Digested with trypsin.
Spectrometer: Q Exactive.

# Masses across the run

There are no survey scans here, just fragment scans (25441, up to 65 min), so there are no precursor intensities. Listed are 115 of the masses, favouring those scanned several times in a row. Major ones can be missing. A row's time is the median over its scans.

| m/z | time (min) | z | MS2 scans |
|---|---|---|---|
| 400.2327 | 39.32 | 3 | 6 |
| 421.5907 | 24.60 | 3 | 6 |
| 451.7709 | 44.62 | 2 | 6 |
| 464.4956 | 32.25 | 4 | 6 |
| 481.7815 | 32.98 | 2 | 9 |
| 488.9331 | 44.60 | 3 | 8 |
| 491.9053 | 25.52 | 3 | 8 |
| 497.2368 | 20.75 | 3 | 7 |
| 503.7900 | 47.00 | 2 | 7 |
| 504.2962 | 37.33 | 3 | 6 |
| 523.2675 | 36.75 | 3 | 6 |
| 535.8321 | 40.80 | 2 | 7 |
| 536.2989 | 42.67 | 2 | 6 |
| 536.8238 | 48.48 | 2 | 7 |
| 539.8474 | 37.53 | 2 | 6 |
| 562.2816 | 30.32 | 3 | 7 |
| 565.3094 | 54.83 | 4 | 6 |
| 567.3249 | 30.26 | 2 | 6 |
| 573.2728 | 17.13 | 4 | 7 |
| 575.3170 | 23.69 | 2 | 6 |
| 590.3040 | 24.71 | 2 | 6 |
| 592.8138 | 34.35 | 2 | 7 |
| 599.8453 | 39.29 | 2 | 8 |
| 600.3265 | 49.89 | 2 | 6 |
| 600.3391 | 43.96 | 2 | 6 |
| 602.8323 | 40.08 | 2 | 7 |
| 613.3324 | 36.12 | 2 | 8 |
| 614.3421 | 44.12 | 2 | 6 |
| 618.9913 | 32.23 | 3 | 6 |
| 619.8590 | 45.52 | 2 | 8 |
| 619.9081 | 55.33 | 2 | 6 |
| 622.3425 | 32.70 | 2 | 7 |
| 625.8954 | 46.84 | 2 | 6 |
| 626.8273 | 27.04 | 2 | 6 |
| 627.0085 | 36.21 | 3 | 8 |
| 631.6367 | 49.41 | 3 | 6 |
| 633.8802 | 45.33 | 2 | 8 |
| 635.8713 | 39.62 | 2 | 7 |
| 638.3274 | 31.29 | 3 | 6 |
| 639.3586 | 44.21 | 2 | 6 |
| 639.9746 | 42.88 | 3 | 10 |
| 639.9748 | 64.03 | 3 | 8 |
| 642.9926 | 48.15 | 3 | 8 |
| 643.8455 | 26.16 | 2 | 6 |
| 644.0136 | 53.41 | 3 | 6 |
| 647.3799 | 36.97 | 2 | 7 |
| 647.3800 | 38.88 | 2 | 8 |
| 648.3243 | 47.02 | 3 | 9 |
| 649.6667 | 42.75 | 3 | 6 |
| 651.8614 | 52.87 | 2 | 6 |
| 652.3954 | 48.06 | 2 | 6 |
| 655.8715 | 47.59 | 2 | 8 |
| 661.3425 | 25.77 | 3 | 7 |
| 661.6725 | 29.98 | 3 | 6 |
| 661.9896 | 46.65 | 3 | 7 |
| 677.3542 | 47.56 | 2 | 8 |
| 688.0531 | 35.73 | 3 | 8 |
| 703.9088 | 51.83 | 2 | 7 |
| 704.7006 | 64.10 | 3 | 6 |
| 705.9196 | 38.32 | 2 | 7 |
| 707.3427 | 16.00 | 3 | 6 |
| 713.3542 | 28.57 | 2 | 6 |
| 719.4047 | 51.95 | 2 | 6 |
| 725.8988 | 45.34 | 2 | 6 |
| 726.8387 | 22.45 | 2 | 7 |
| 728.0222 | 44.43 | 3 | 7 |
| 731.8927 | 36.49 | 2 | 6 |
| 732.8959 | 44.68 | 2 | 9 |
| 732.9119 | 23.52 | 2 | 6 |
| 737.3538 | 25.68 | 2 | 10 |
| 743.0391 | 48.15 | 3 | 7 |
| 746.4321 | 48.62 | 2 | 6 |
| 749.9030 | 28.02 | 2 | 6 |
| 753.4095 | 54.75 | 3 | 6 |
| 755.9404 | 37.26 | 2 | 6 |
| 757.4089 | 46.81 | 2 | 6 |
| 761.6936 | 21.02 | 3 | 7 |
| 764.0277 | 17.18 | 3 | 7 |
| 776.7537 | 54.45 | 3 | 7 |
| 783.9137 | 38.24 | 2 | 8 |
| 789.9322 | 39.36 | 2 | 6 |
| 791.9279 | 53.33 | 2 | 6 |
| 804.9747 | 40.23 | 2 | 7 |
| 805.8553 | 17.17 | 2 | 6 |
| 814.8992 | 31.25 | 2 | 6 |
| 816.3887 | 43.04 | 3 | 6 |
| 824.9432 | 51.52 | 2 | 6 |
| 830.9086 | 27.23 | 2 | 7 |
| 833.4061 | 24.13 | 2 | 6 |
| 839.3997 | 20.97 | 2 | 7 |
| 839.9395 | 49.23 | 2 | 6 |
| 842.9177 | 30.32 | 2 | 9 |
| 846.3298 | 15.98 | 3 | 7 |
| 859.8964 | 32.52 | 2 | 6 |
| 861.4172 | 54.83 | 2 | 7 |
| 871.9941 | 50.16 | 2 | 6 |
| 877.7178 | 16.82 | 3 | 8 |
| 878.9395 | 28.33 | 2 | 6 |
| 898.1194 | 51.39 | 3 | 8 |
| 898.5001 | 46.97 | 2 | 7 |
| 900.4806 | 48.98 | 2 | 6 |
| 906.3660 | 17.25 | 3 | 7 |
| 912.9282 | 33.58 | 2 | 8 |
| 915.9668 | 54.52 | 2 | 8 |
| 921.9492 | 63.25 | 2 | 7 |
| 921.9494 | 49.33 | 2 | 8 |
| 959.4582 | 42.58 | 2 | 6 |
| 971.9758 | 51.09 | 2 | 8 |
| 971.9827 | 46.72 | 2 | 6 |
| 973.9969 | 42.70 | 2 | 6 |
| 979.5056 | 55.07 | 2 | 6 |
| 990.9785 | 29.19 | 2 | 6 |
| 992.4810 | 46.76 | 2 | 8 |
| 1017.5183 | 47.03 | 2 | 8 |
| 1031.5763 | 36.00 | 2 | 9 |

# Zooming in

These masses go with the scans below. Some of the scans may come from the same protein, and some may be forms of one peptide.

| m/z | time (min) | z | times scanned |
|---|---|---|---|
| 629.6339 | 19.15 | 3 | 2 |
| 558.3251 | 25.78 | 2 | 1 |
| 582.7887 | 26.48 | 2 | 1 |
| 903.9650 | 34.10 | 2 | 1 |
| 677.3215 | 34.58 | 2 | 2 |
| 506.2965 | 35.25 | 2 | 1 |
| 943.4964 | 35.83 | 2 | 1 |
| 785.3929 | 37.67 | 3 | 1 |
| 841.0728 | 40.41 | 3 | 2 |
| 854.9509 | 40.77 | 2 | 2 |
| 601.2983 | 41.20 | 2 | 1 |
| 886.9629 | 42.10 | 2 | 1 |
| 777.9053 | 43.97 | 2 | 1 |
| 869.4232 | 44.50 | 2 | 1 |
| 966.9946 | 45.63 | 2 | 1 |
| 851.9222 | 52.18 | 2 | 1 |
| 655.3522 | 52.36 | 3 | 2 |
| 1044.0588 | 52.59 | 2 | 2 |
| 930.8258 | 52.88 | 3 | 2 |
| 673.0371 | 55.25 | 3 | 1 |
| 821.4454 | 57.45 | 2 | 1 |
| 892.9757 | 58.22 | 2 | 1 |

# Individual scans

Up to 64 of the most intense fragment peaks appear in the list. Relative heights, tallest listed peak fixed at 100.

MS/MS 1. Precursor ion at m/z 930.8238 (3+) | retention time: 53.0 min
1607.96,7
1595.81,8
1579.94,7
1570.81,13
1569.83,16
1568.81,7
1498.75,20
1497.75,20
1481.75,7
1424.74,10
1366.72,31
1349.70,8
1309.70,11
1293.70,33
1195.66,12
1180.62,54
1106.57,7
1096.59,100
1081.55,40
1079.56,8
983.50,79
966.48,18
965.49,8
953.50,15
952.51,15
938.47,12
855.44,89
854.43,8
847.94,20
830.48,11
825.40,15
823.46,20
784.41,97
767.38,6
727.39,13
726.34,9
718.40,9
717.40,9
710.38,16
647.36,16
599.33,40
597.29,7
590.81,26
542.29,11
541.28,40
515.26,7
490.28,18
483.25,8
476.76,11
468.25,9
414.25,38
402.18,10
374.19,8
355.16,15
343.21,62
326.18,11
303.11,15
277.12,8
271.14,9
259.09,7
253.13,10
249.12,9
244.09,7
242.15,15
Top hit: none found

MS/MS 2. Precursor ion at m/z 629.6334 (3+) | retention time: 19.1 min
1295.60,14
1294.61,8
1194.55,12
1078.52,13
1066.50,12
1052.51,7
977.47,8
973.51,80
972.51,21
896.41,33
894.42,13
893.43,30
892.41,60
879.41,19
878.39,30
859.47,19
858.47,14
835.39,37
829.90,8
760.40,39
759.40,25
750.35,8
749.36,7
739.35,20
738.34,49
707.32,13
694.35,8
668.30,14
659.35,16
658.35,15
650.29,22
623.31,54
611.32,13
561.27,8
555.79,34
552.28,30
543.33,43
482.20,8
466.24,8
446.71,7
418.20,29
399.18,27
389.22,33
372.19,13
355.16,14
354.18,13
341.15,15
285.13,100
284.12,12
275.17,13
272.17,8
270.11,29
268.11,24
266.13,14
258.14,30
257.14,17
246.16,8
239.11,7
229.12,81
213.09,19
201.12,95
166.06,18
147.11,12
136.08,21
Top hit: VEVAGHTDSVGPDAYNQK
ID confidence: 99%
Identified fragments:
* 201.12 = a2
* 229.12 = b2
* 892.41 = y8
* 623.31 = y5
* 738.34 = y6
* 835.39 = y7
* 896.41 = b9
* 389.22 = y3
* 552.28 = y4
* 258.14 = y2-NH3
* 878.39 = b9-H2O
* 418.20 = y7 2+
* 270.11 = internal GPD
* 136.08 = Imm-Y
* 213.09 = internal PD
* 341.15 = internal GPDA
* 266.13 = internal AGH
* 372.19 = y3-NH3
* 707.32 = y13-H2O 2+
* 894.42 = y17 2+
* 275.17 = y2
* 1078.52 = y10
* 284.12 = internal PDA
* 147.11 = y1
* 1294.61 = y12
* 977.47 = b10-H2O
* 694.35 = b7
* 829.90 = y16 2+
* 1052.51 = b11
* 239.11 = internal HT
* 446.71 = y8 2+

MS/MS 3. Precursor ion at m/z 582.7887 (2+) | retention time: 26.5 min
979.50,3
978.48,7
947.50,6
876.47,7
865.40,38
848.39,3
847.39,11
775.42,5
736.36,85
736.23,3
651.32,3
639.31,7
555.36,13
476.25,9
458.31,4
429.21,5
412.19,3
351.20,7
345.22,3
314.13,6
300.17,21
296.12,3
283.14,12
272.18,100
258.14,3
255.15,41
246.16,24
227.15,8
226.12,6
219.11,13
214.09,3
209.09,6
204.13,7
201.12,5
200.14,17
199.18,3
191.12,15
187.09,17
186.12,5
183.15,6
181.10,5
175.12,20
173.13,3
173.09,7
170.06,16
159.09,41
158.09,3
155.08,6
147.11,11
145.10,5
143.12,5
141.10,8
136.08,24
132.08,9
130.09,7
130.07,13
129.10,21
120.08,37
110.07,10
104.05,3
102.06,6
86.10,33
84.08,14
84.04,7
Top hit: WIEPYTEAR
ID confidence: 99%
Identified fragments:
* 272.18 = a2
* 736.36 = y6
* 159.09 = Imm-W
* 865.40 = y7
* 86.10 = Imm-L/I
* 246.16 = y2
* 136.08 = Imm-Y
* 300.17 = b2
* 175.12 = y1
* 847.39 = y7-H2O
* 476.25 = y4
* 84.04 = Imm-E-H2O
* 978.48 = y8
* 639.31 = y5
* 102.06 = Imm-E
* 429.21 = b3
* 158.09 = y1-NH3
* 848.39 = y7-NH3

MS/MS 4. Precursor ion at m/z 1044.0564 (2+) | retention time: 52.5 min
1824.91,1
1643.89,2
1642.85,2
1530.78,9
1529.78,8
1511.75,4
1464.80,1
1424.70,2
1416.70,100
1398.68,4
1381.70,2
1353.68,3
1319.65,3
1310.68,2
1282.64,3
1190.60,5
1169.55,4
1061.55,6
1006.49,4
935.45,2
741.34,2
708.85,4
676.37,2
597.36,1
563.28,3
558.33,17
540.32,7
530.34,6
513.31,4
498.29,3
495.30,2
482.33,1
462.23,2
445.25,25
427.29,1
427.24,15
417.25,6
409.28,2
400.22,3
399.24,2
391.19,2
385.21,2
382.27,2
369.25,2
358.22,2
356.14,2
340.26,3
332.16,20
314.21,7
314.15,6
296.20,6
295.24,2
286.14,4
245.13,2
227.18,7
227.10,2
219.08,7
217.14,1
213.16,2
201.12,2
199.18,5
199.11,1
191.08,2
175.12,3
Top hit: LISMLIPEEGSQILTASER
ID confidence: 99%
Identified fragments:
* 1416.70 = y13
* 445.25 = b4
* 332.16 = internal ISM
* 558.33 = b5
* 427.24 = b4-H2O
* 1530.78 = y14 M+1
* 1529.78 = y14
* 227.18 = b2
* 314.21 = b3
* 540.32 = b5-H2O
* 219.08 = internal SM
* 530.34 = a5
* 314.15 = internal ISM-H2O
* 296.20 = b3-H2O
* 1061.55 = y10
* 417.25 = a4
* 1190.60 = y11
* 199.18 = a2
* 1511.75 = y14-H2O
* 708.85 = y13 2+
* 1398.68 = y13-H2O
* 175.12 = y1
* 563.28 = y5
* 1319.65 = y12
* 676.37 = y6
* 245.13 = internal ML
* 391.19 = y3
* 462.23 = y4
* 227.10 = internal PE
* 358.22 = internal MLI
* 356.14 = internal PEE
* 1642.85 = y15
* 201.12 = internal IS
* 191.08 = internal SM-CO
* 217.14 = internal ML-CO
* 199.11 = internal PE-CO

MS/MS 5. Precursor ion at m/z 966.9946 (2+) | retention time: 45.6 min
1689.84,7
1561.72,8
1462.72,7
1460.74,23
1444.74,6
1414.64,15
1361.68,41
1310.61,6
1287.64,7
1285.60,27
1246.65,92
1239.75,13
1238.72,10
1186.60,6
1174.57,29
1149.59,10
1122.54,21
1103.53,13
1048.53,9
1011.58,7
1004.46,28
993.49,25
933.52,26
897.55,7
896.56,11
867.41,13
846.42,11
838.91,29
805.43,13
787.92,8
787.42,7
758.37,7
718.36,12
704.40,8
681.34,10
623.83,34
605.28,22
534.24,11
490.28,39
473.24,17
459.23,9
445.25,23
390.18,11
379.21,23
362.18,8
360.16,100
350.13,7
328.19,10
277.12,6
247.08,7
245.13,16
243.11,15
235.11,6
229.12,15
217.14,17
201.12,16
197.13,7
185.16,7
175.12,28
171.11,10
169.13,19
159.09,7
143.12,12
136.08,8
Top hit: LMDIVDPTDKTVDALMR
ID confidence: 99%
Identified fragments:
* 360.16 = b3
* 1246.65 = y11
* 1361.68 = y12
* 490.28 = y4
* 623.83 = y11 2+
* 175.12 = y1
* 933.52 = y8
* 1460.74 = y13
* 445.25 = a4
* 217.14 = a2
* 473.24 = b4
* 245.13 = b2
* 201.12 = internal TV
* 229.12 = internal DI
* 805.43 = y7
* 1149.59 = y10
* 328.19 = internal DIV
* 681.34 = y12 2+
* 459.23 = internal MDIV
* 787.92 = y14 2+ M+1
* 247.08 = internal MD
* 787.42 = y14 2+
Looks chimeric with: AVSDFEYEFQLANMNR [z=2] - b2 171.11, y4 534.24, y5 605.28, y6 718.36, y7 846.42, y8 993.49, y9 1122.54, y10 1285.60, y11 1414.64, y12 1561.72

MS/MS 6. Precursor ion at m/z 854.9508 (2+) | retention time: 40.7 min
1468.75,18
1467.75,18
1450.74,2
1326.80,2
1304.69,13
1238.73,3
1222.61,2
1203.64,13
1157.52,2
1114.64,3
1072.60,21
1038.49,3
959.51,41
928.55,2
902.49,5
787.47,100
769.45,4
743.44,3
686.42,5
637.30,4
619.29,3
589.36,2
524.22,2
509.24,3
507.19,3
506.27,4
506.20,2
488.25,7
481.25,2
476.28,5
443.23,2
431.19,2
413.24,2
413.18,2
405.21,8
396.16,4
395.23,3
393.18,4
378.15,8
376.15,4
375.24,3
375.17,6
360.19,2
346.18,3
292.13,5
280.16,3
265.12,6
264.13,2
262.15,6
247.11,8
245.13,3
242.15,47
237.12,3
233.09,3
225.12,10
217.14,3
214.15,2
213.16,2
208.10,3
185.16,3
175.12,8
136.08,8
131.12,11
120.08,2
Top hit: IQYTMIGDPTLTISR
ID confidence: 99%
Identified fragments:
* 787.47 = y7
* 242.15 = b2
* 959.51 = y9
* 1072.60 = y10
* 1468.75 = y13 M+1
* 1467.75 = y13
* 1203.64 = y11
* 1304.69 = y12
* 225.12 = b2-NH3
* 378.15 = internal YTM-H2O
* 405.21 = b3
* 136.08 = Imm-Y
* 247.11 = internal YT-H2O
* 175.12 = y1
* 488.25 = b4-H2O
* 265.12 = internal YT
* 375.17 = internal QYT-H2O
* 262.15 = y2
* 476.28 = y4
* 902.49 = y8
* 292.13 = internal QY
* 769.45 = y7-H2O
* 393.18 = internal QYT
* 396.16 = internal YTM
* 637.30 = b5
* 375.24 = y3
* 619.29 = b5-H2O
* 233.09 = internal TM
* 237.12 = internal YT-CO
* 509.24 = internal YTMI
* 245.13 = internal MI
* 346.18 = internal TMI
* 217.14 = internal MI-CO
* 214.15 = a2
* 264.13 = internal QY-CO
* 589.36 = y5
* 524.22 = internal QYTM
* 413.24 = internal PTLT

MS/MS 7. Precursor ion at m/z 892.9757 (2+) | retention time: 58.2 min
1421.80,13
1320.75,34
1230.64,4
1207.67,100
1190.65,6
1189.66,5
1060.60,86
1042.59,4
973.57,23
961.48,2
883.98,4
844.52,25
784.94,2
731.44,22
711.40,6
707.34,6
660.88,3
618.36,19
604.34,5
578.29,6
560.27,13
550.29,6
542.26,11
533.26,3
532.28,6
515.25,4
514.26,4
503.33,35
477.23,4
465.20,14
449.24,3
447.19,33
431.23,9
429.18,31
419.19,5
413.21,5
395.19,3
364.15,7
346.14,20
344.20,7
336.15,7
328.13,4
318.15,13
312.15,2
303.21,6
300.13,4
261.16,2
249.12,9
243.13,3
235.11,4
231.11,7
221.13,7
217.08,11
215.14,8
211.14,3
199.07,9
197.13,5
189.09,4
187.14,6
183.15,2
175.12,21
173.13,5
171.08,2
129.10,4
Top hit: ESFTLFSELLDSIKR
ID confidence: 99%
Identified fragments:
* 1207.67 = y10
* 1060.60 = y9
* 503.33 = y4
* 1320.75 = y11
* 447.19 = b4-H2O
* 844.52 = y7
* 973.57 = y8
* 731.44 = y6
* 175.12 = y1
* 346.14 = b3-H2O
* 618.36 = y5
* 465.20 = b4
* 560.27 = b5-H2O
* 1421.80 = y12
* 217.08 = b2
* 249.12 = internal FT
* 199.07 = b2-H2O
* 215.14 = internal TL
* 336.15 = a3
* 231.11 = internal FT-H2O
* 364.15 = b3
* 221.13 = internal FT-CO
* 303.21 = y2
* 711.40 = y12 2+
* 707.34 = b6-H2O
* 187.14 = internal TL-CO
* 604.34 = y10 2+
* 197.13 = internal TL-H2O
* 1189.66 = y10-H2O
* 1042.59 = y9-H2O
* 189.09 = a2
* 235.11 = internal SF
* 477.23 = internal LFSE
* 883.98 = p-H2O 2+
* 660.88 = y11 2+
* 243.13 = internal EL
* 449.24 = internal SFTL
* 784.94 = y13 2+
* 261.16 = internal LF

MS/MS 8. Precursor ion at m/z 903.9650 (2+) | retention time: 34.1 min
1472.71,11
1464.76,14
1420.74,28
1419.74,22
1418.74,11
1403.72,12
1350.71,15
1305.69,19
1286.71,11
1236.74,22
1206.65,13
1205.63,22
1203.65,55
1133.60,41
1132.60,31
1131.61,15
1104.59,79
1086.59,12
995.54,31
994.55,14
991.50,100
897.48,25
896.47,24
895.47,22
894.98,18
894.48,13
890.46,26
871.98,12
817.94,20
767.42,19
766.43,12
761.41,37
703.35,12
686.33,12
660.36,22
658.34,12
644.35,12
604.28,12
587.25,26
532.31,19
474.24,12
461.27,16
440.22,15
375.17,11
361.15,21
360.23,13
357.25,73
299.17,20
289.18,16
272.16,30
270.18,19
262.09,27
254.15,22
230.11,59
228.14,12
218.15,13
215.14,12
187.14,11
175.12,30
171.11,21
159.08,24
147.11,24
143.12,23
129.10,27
Top hit: SAALNM[Oxidation]VITETGAATAAAK
ID confidence: 99%
Identified fragments:
* 991.50 = y11
* 1104.59 = y12
* 230.11 = b3
* 1203.65 = y13
* 761.41 = y9
* 272.16 = y3-NH3
* 129.10 = y1-H2O
* 262.09 = internal NM[Oxidation]
* 587.25 = b6-NH3
* 890.46 = y10
* 147.11 = y1
* 159.08 = b2
* 895.47 = p-NH3 2+
* 660.36 = y8
* 361.15 = internal NM[Oxidation]V
* 299.17 = internal ALN
* 532.31 = y6
* 894.98 = p-H2O 2+
* 461.27 = y5
* 289.18 = y3
* 1350.71 = y14
* 440.22 = b5-NH3
* 1464.76 = y15
* 360.23 = y4
* 218.15 = y2
* 1086.59 = y12-H2O
* 474.24 = internal LNM[Oxidation]V
* 215.14 = internal IT
* 686.33 = b7-NH3
* 703.35 = b7
* 228.14 = internal LN
* 604.28 = b6
* 375.17 = internal LNM[Oxidation]
* 187.14 = internal IT-CO

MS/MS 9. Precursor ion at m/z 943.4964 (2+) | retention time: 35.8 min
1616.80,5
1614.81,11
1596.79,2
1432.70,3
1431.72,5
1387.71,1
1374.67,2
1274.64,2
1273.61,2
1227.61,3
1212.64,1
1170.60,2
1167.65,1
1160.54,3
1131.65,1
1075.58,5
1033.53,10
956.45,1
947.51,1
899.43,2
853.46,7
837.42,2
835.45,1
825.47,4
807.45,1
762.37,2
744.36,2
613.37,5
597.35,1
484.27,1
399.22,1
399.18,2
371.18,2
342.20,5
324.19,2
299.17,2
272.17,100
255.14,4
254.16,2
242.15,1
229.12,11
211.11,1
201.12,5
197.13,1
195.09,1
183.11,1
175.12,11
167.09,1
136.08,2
Top hit: EVIIGFGHPVYTVSDPR
ID confidence: 99%
Identified fragments:
* 272.17 = y2
* 229.12 = b2
* 175.12 = y1
* 1614.81 = b15
* 1033.53 = y9
* 853.46 = b8
* 342.20 = b3
* 201.12 = a2
* 255.14 = y2-NH3
* 825.47 = a8
* 1227.61 = y11
* 254.16 = y2-H2O
* 837.42 = y7
* 136.08 = Imm-Y
* 1374.67 = y12
* 324.19 = b3-H2O
* 399.18 = internal GFGH
* 1170.60 = y10
* 1212.64 = b11
* 167.09 = internal GH-CO
* 835.45 = b8-H2O
* 197.13 = internal PV
* 211.11 = b2-H2O
* 195.09 = internal GH

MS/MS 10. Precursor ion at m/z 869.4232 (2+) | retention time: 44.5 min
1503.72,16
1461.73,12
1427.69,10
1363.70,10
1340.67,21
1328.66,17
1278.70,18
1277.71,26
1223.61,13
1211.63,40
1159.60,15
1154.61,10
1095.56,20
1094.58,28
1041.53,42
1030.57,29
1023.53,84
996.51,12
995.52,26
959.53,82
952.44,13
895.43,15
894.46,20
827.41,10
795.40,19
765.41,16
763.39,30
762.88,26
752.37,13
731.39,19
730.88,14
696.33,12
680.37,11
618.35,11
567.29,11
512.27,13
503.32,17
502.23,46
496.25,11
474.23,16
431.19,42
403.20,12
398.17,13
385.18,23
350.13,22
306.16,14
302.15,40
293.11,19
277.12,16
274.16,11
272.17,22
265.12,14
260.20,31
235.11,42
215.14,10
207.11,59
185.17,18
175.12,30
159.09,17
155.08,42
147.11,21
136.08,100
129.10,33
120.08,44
Top hit: SFYEGLFEFDKDLK
ID confidence: 99%
Identified fragments:
* 136.08 = Imm-Y
* 207.11 = a2
* 120.08 = Imm-F
* 235.11 = b2
* 1041.53 = y8
* 1211.63 = y10
* 129.10 = y1-H2O
* 260.20 = y2
* 350.13 = internal YEG
* 147.11 = y1
* 1340.67 = y11
* 894.46 = y7
* 503.32 = y4
* 765.41 = y6
* 1503.72 = y12
* 752.37 = y12 2+
* 398.17 = b3
* 512.27 = y8-H2O 2+
* 618.35 = y5
* 1154.61 = y9
Looks chimeric with: LVPGFEAPVM[Oxidation]LAYSAR [z=2] - y1 175.12, y4 496.25, y5 567.29, y6 680.37, y7 827.41, y9 1023.53, y11 1223.61, y13 1427.69

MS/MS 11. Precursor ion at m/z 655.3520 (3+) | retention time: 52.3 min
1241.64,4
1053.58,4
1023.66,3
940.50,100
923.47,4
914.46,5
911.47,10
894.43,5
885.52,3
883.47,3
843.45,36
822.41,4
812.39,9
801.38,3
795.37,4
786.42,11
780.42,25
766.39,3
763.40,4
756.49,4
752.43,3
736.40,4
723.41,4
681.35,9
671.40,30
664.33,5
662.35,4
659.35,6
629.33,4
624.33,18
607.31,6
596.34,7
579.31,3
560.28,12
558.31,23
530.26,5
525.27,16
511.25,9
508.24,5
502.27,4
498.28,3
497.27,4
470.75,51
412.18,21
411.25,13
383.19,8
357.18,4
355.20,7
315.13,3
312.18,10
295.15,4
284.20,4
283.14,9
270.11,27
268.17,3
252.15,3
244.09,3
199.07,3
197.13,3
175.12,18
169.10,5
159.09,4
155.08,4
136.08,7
Top hit: VPANEIVGMLPGDLFVHR
ID confidence: 98%
Identified fragments:
* 940.50 = y8
* 470.75 = y8 2+
* 843.45 = y7
* 671.40 = y5
* 270.11 = internal PGD
* 780.42 = b8
* 558.31 = y4
* 412.18 = internal PANE
* 175.12 = y1
* 624.33 = b6
* 525.27 = internal PANEI
* 411.25 = y3
* 786.42 = y6
* 312.18 = y2
* 911.47 = b9
* 511.25 = b5
* 283.14 = internal PAN
* 383.19 = internal LPGD
* 596.34 = a6
* 607.31 = b6-NH3
* 530.26 = internal PGDLF
* 169.10 = internal PA
* 894.43 = b9-NH3
* 357.18 = internal NEI
* 155.08 = internal PG
* 1053.58 = y9
* 295.15 = y2-NH3
* 723.41 = b7
* 763.40 = b8-NH3
* 1241.64 = y11
* 662.35 = y12-NH3 2+
* 629.33 = internal PGDLFV
* 923.47 = y8-NH3
* 244.09 = internal NE
* 883.47 = a9
* 197.13 = b2
* 268.17 = b3
* 315.13 = internal ANE
* 752.43 = a8

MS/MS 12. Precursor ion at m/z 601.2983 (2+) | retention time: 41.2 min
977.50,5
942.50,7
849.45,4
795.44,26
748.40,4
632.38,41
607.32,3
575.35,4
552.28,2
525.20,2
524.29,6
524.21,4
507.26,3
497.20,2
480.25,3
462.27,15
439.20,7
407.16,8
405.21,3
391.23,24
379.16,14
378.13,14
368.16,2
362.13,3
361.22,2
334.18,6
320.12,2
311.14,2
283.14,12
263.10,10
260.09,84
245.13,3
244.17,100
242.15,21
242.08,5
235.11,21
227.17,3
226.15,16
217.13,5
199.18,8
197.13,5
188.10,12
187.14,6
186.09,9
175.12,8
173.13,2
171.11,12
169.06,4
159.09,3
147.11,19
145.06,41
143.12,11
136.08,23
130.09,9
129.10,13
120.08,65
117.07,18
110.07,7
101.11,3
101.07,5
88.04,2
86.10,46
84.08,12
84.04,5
Top hit: SGDFYGIAFPK
ID confidence: 99%
Identified fragments:
* 244.17 = y2
* 260.09 = b3
* 120.08 = Imm-F
* 86.10 = Imm-L/I
* 632.38 = y6
* 145.06 = b2
* 795.44 = y7
* 391.23 = y3
* 136.08 = Imm-Y
* 242.15 = internal GIA
* 235.11 = internal DF-CO
* 147.11 = y1
* 117.07 = a2
* 226.15 = y2-H2O
* 462.27 = y4
* 379.16 = a4
* 129.10 = y1-H2O
* 84.08 = Imm-K-NH3
* 283.14 = internal FY-CO
* 171.11 = internal GI
* 143.12 = internal GI-CO
* 263.10 = internal DF
* 130.09 = y1-NH3
* 407.16 = b4
* 942.50 = y8
* 334.18 = internal YGI
* 217.13 = internal FP-CO
* 242.08 = b3-H2O
* 575.35 = y5
* 245.13 = internal FP
* 101.11 = Imm-K
* 405.21 = internal YGIA
* 311.14 = internal FY
* 88.04 = Imm-D
* 320.12 = internal GDF
* 368.16 = internal FYG

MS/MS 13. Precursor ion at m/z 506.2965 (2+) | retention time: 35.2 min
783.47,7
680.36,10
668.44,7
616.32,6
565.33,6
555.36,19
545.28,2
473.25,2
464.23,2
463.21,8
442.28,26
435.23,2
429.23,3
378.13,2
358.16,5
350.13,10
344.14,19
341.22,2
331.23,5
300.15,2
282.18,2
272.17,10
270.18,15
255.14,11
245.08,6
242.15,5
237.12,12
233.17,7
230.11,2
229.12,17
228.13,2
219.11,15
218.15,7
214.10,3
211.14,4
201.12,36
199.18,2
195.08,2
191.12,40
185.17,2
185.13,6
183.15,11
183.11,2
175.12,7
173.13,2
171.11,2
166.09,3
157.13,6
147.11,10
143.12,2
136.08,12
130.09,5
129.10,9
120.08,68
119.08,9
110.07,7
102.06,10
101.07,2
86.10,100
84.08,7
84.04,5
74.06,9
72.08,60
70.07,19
Top hit: VEDLLGLPR
ID confidence: 99%
Identified fragments:
* 86.10 = Imm-L/I
* 72.08 = Imm-V
* 201.12 = a2
* 442.28 = y4
* 555.36 = y5
* 344.14 = b3
* 70.07 = Imm-P
* 229.12 = b2
* 255.14 = y2-NH3
* 183.15 = internal LP-CO
* 102.06 = Imm-E
* 272.17 = y2
* 175.12 = y1
* 783.47 = y7
* 668.44 = y6
* 245.08 = internal ED
* 84.04 = Imm-E-H2O
* 358.16 = internal EDL
* 211.14 = internal LP
* 171.11 = internal LG
* 143.12 = internal LG-CO

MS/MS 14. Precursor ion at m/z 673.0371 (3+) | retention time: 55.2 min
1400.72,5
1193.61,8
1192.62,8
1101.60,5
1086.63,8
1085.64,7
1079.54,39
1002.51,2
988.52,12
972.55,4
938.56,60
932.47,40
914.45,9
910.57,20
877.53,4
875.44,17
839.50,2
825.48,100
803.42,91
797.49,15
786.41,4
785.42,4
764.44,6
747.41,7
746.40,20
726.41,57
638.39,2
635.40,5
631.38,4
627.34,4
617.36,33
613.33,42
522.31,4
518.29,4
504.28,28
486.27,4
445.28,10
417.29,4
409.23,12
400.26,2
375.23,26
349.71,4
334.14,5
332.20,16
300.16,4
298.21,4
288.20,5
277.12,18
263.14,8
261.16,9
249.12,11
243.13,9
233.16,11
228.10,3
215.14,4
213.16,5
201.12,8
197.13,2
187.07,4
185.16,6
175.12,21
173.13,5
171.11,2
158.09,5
Top hit: VLREDIVIFEGELESLR
ID confidence: 99%
Identified fragments:
* 825.48 = b7
* 803.42 = y7
* 938.56 = b8
* 726.41 = b6
* 613.33 = b5
* 932.47 = y8
* 1079.54 = y9
* 617.36 = y5
* 504.28 = y4
* 375.23 = y3
* 175.12 = y1
* 910.57 = a8
* 746.40 = y6
* 277.12 = internal FE
* 797.49 = a7
* 233.16 = internal IF-CO
* 249.12 = internal FE-CO
* 261.16 = internal IF
* 243.13 = internal EL
* 914.45 = y8-H2O
* 1193.61 = y10 M+1
* 1192.62 = y10
* 201.12 = internal SL
* 1085.64 = b9
* 185.16 = a2
* 334.14 = internal FEG
* 158.09 = y1-NH3
* 288.20 = y2
* 213.16 = b2
* 173.13 = internal SL-CO
* 215.14 = internal EL-CO
* 187.07 = internal EG
* 785.42 = y7-H2O
* 300.16 = internal GEL
* 486.27 = y4-H2O

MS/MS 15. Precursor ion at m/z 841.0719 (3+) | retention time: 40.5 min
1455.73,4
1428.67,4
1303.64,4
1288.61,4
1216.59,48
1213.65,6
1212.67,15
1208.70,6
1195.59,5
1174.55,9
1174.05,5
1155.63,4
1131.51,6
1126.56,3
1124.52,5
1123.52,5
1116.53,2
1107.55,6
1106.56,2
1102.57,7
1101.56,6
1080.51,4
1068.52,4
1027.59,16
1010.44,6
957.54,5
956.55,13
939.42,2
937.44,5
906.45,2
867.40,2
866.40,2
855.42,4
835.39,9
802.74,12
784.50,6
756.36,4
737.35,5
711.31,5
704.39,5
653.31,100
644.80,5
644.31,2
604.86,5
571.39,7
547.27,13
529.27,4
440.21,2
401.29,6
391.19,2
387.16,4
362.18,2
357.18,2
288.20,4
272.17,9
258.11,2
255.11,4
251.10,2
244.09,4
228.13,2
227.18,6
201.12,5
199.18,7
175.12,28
Top hit: DRDGLAQVVFDPDRAESFAAADR
ID confidence: 99%
Identified fragments:
* 653.31 = y12 2+
* 1216.59 = b11
* 175.12 = y1
* 547.27 = y10 2+
* 835.39 = p-NH3 3+
* 1174.55 = b22 2+ M+1
* 1102.57 = b10 M+1
* 1101.56 = b10
* 644.80 = y12-NH3 2+
* 737.35 = y7
* 937.44 = y9
* 1174.05 = b22 2+
* 756.36 = b7
* 255.11 = b2-NH3
* 1428.67 = b13
* 855.42 = b8
* 387.16 = b3
* 357.18 = internal DGLA
* 644.31 = y12-H2O 2+
* 228.13 = internal QV
* 1116.53 = b21 2+
* 867.40 = y8 M+1
* 866.40 = y8
* 258.11 = internal AAD
Looks chimeric with: LLDQGQAGDNVGILLR [z=2] - b2 227.18, y2 288.20, y3 401.29, y5 571.39, y7 784.50, y9 956.55, y10 1027.59, y12 1212.67

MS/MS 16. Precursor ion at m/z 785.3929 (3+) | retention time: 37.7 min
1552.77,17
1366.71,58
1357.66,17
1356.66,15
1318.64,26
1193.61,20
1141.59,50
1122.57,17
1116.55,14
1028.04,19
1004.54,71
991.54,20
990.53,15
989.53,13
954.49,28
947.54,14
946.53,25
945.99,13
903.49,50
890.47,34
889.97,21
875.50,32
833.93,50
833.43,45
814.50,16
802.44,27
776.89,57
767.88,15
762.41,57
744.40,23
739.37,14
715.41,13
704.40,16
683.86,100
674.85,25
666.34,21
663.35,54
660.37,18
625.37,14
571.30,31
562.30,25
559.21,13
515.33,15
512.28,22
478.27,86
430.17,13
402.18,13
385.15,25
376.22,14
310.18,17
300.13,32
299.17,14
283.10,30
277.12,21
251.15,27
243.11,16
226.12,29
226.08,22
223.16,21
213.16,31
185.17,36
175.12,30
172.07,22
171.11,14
Top hit: GNQFELIGEPQHTTSAENLLR
ID confidence: 99%
Identified fragments:
* 683.86 = y12 2+
* 1004.54 = y9
* 1366.71 = y12
* 903.49 = y8
* 833.93 = y15 2+ M+1
* 1141.59 = y10
* 833.43 = y15 2+
* 890.47 = y16 2+ M+1
* 300.13 = b3
* 571.30 = y10 2+
* 283.10 = b3-NH3
* 175.12 = y1
* 226.12 = internal PQ
* 954.49 = y17 2+
* 802.44 = y7
* 674.85 = y12-H2O 2+
* 562.30 = y10-H2O 2+
* 172.07 = b2
* 277.12 = internal FE
* 889.97 = y16 2+
* 1028.04 = y18 2+
* 1552.77 = y14
* 243.11 = internal NQ
* 515.33 = y4
* 171.11 = internal IG
* 739.37 = y13-H2O 2+
* 945.99 = y17-NH3 2+
* 559.21 = b5-NH3
* 715.41 = y6
* 430.17 = b4-NH3

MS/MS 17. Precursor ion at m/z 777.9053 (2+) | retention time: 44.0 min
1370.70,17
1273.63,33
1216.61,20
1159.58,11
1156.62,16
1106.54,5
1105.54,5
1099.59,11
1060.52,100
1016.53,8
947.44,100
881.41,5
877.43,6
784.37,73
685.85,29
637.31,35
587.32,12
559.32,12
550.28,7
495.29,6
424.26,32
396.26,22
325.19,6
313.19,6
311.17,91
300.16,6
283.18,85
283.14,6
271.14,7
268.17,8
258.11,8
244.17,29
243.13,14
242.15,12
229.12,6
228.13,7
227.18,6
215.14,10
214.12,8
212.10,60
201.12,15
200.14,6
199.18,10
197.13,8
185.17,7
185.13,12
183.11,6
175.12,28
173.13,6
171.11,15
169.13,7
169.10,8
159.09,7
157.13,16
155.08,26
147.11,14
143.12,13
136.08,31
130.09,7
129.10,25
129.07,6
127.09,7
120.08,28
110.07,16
Top hit: LAPGGVLYFSNNFR
ID confidence: 99%
Identified fragments:
* 947.44 = y7
* 1060.52 = y8
* 311.17 = internal PGGV
* 784.37 = y6
* 212.10 = internal PGG
* 637.31 = y5
* 1273.63 = y11
* 424.26 = internal PGGVL
* 136.08 = Imm-Y
* 685.85 = y12 2+
* 175.12 = y1
* 120.08 = Imm-F
* 155.08 = internal PG
* 1216.61 = y10
* 157.13 = a2
* 587.32 = internal PGGVLY
* 185.13 = b2
* 1159.58 = y9
* 169.10 = internal AP
* 214.12 = internal GGV
* 550.28 = y4
* 127.09 = internal PG-CO
* 495.29 = b6

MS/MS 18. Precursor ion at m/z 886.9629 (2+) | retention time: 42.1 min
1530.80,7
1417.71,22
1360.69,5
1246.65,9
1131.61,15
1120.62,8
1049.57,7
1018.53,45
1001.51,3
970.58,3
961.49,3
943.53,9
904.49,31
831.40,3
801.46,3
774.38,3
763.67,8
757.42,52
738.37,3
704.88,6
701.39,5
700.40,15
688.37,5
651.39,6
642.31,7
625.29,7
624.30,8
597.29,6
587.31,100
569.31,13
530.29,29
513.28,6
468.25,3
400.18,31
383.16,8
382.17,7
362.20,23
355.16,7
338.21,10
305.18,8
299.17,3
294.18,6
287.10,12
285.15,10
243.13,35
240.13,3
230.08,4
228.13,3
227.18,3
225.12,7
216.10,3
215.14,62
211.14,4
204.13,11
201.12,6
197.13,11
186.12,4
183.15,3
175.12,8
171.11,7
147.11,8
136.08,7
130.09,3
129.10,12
Top hit: EILGNDINFGIGPAGTGK
ID confidence: 99%
Identified fragments:
* 587.31 = y7
* 215.14 = a2
* 757.42 = y9
* 1018.53 = y11
* 243.13 = b2
* 400.18 = internal LGND
* 904.49 = y10
* 530.29 = y6
* 362.20 = y4
* 1417.71 = y15
* 1131.61 = y12
* 700.40 = y8
* 569.31 = y7-H2O
* 287.10 = internal GND
* 129.10 = y1-H2O
* 204.13 = y2
* 285.15 = internal LGN
* 338.21 = b3-H2O
* 1246.65 = y13
* 147.11 = y1
* 624.30 = b6-H2O
* 305.18 = y3
* 625.29 = b6-NH3
* 642.31 = b6
* 225.12 = b2-H2O
* 1530.80 = y16
* 171.11 = internal LG
* 1360.69 = y14
* 186.12 = y2-H2O
* 230.08 = internal ND
* 130.09 = y1-NH3
* 1001.51 = y11-NH3
* 227.18 = internal IL
* 228.13 = internal IN
* 216.10 = internal GTG
* 738.37 = b7-NH3

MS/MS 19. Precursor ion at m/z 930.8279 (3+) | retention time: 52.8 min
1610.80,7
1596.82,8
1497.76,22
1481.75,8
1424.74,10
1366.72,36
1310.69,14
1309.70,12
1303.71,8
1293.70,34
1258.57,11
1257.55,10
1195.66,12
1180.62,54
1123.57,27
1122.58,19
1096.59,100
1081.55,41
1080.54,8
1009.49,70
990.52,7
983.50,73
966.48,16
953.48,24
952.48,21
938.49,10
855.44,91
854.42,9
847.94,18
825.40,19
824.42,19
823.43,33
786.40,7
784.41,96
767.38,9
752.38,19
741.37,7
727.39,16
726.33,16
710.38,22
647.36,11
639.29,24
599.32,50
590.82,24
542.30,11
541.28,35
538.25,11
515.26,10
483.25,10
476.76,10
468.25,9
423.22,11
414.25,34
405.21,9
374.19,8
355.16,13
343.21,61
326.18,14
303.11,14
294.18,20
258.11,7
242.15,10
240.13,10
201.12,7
Top hit: AGLKPEQVDE[Methyl]VIMGNVLQAGQGQAPAR
ID confidence: 55%
Alternatives: AGLKPEQVD[Methyl]EVIMGNVLQAGQGQAPAR 20%; AGLKPE[Methyl]QVDEVIMGNVLQAGQGQAPAR 10%
The peaks do not settle the modification site.
Identified fragments (first sequence):
* 1096.59 = y11
* 784.41 = y8
* 855.44 = y9
* 983.50 = y10
* 343.21 = y3
* 1180.62 = b11
* 599.32 = y6
* 1081.55 = b10
* 1366.72 = y14
* 541.28 = b10 2+
* 1293.70 = b12
* 414.25 = y4
* 590.82 = b11 2+
* 1497.76 = y15
* 847.94 = b16 2+
* 727.39 = y7
* 966.48 = y10-NH3
* 326.18 = y3-NH3
* 303.11 = internal MGN
* 355.16 = internal PEQ
* 1309.70 = y13
* 1195.66 = y12
* 542.30 = y5
* 647.36 = b12 2+
* 483.25 = internal KPEQ
* 1424.74 = b13
* 240.13 = internal APA
* 938.49 = b9
* 242.15 = b3
* 767.38 = y8-NH3
* 1481.75 = b14
* 258.11 = internal EQ

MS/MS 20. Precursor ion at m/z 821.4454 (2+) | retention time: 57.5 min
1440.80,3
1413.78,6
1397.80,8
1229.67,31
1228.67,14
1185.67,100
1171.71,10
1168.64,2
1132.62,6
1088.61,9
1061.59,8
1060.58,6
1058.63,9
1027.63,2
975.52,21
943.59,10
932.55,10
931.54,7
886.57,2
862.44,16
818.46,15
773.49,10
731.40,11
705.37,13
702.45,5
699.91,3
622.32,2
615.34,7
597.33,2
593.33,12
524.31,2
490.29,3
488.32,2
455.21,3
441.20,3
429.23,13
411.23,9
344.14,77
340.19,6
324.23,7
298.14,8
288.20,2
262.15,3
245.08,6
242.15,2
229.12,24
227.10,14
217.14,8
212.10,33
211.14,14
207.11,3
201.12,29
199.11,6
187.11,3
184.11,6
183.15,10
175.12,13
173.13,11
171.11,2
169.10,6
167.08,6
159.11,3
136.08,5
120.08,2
Top hit: VEDIPLLMNELISR
ID confidence: 99%
Identified fragments:
* 1185.67 = y10
* 344.14 = b3
* 201.12 = a2
* 229.12 = b2
* 975.52 = y8
* 862.44 = y7
* 211.14 = internal IP
* 175.12 = y1
* 593.33 = y10 2+
* 731.40 = y6
* 183.15 = internal IP-CO
* 1088.61 = y9
* 324.23 = internal IPL
* 245.08 = internal ED
* 1413.78 = y12
* 455.21 = internal EDIP
* 262.15 = y2
* 488.32 = y4
* 1168.64 = y10-NH3

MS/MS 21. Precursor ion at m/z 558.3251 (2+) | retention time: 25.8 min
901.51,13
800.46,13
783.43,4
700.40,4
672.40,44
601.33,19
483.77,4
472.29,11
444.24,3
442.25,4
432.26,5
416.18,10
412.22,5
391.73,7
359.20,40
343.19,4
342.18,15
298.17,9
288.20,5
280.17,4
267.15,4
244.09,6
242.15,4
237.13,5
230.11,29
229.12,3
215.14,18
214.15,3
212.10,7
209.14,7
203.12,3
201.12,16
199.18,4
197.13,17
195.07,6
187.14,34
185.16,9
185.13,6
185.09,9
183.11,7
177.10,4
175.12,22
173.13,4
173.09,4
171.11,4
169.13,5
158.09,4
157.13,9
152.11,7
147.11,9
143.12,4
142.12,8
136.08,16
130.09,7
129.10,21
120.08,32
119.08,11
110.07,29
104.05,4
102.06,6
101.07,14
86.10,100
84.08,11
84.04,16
Top hit: LTTQLSIPSR
ID confidence: 99%
Identified fragments:
* 86.10 = Imm-L/I
* 672.40 = y6
* 359.20 = y3
* 187.14 = a2
* 230.11 = internal TQ
* 175.12 = y1
* 215.14 = b2
* 197.13 = b2-H2O
* 201.12 = internal LS
* 84.04 = Imm-Q-NH3
* 342.18 = y3-NH3
* 101.07 = Imm-Q
* 800.46 = y7
* 901.51 = y8
* 472.29 = y4
* 298.17 = b3-H2O
* 185.09 = internal PS
* 183.11 = internal LS-H2O
* 212.10 = internal TQ-H2O
* 391.73 = y7-H2O 2+
* 442.25 = y8-H2O 2+
* 242.15 = internal QL
* 158.09 = y1-NH3
* 173.13 = internal LS-CO
* 280.17 = y5 2+
* 783.43 = y7-NH3
* 343.19 = internal TQL
* 444.24 = b4
* 214.15 = internal QL-CO

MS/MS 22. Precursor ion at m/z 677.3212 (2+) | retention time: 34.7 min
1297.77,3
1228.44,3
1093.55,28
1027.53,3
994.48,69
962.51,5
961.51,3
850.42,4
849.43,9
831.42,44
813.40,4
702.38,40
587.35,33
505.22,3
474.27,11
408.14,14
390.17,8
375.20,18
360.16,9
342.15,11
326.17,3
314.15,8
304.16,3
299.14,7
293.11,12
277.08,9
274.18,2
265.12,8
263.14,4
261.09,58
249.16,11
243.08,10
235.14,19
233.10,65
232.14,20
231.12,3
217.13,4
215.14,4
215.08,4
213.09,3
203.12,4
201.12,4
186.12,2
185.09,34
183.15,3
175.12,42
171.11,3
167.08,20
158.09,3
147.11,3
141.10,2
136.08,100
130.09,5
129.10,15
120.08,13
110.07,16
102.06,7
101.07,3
Top hit: EMVYEDLVAER
ID confidence: 99%
Identified fragments:
* 136.08 = Imm-Y
* 994.48 = y8
* 233.10 = a2
* 261.09 = b2
* 831.42 = y7
* 175.12 = y1
* 702.38 = y6
* 587.35 = y5
* 1093.55 = y9
* 235.14 = internal VY-CO
* 375.20 = y3
* 408.14 = internal YED
* 293.11 = internal YE
* 342.15 = b3-H2O
* 474.27 = y4
* 243.08 = b2-H2O
* 360.16 = b3
* 265.12 = internal YE-CO
* 102.06 = a1
* 203.12 = internal MV-CO
* 813.40 = y7-H2O
* 263.14 = internal VY
* 158.09 = y1-NH3
* 304.16 = y2
* 231.12 = internal MV
* 505.22 = b4-H2O
* 171.11 = internal VA

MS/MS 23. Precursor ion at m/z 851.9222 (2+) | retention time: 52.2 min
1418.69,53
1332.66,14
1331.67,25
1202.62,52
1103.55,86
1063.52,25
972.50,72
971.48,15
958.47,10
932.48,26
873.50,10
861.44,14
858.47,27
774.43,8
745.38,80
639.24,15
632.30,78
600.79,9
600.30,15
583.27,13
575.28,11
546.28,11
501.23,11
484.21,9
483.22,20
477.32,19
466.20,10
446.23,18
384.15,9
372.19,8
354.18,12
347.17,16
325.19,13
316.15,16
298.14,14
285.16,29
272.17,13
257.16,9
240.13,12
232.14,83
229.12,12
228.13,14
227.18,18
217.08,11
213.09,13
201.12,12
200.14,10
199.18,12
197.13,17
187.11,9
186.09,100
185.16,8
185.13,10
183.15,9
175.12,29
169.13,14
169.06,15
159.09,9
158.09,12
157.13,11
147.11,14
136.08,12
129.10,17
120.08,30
Top hit: ANVSEVMNIIGEVDGR
ID confidence: 99%
Identified fragments:
* 186.09 = b2
* 1103.55 = y10
* 232.14 = y2
* 745.38 = y7
* 632.30 = y6
* 972.50 = y9
* 1418.69 = y13
* 1202.62 = y11
* 175.12 = y1
* 285.16 = b3
* 858.47 = y8
* 1331.67 = y12
* 483.22 = b5-H2O
* 227.18 = internal II
* 446.23 = y4
* 347.17 = y3
* 316.15 = internal VSE
* 169.06 = b2-NH3
* 600.30 = b6
* 298.14 = internal VSE-H2O
* 228.13 = internal NI
* 583.27 = b6-NH3
* 201.12 = internal EV-CO
* 199.18 = internal II-CO
* 354.18 = b4-H2O
* 229.12 = internal EV
* 158.09 = a2
* 501.23 = b5
* 217.08 = internal SE
* 575.28 = y5
* 200.14 = internal NI-CO
* 958.47 = b9
* 187.11 = internal VS
* 257.16 = a3
* 484.21 = b5-NH3
* 372.19 = b4

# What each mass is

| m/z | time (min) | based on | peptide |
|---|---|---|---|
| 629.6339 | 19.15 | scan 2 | VEVAGHTDSVGPDAYNQK |
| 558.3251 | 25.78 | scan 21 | LTTQLSIPSR |
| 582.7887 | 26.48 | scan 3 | WIEPYTEAR |
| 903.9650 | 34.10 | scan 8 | SAALNM[Oxidation]VITETGAATAAAK |
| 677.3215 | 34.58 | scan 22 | EMVYEDLVAER |
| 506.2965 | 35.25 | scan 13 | VEDLLGLPR |
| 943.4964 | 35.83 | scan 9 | EVIIGFGHPVYTVSDPR |
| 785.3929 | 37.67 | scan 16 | GNQFELIGEPQHTTSAENLLR |
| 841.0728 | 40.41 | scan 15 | DRDGLAQVVFDPDRAESFAAADR |
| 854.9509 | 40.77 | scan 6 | IQYTMIGDPTLTISR |
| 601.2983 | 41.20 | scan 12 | SGDFYGIAFPK |
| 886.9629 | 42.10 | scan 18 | EILGNDINFGIGPAGTGK |
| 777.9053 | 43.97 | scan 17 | LAPGGVLYFSNNFR |
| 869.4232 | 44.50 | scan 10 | SFYEGLFEFDKDLK |
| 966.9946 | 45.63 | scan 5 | LMDIVDPTDKTVDALMR |
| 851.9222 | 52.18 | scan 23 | ANVSEVMNIIGEVDGR |
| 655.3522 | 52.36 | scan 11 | VPANEIVGMLPGDLFVHR |
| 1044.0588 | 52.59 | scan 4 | LISMLIPEEGSQILTASER |
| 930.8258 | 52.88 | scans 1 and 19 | AGLKPEQVDE[Methyl]VIMGNVLQAGQGQAPAR (site uncertain) |
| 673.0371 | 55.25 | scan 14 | VLREDIVIFEGELESLR |
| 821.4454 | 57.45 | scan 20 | VEDIPLLMNELISR |
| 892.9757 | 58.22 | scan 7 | ESFTLFSELLDSIKR |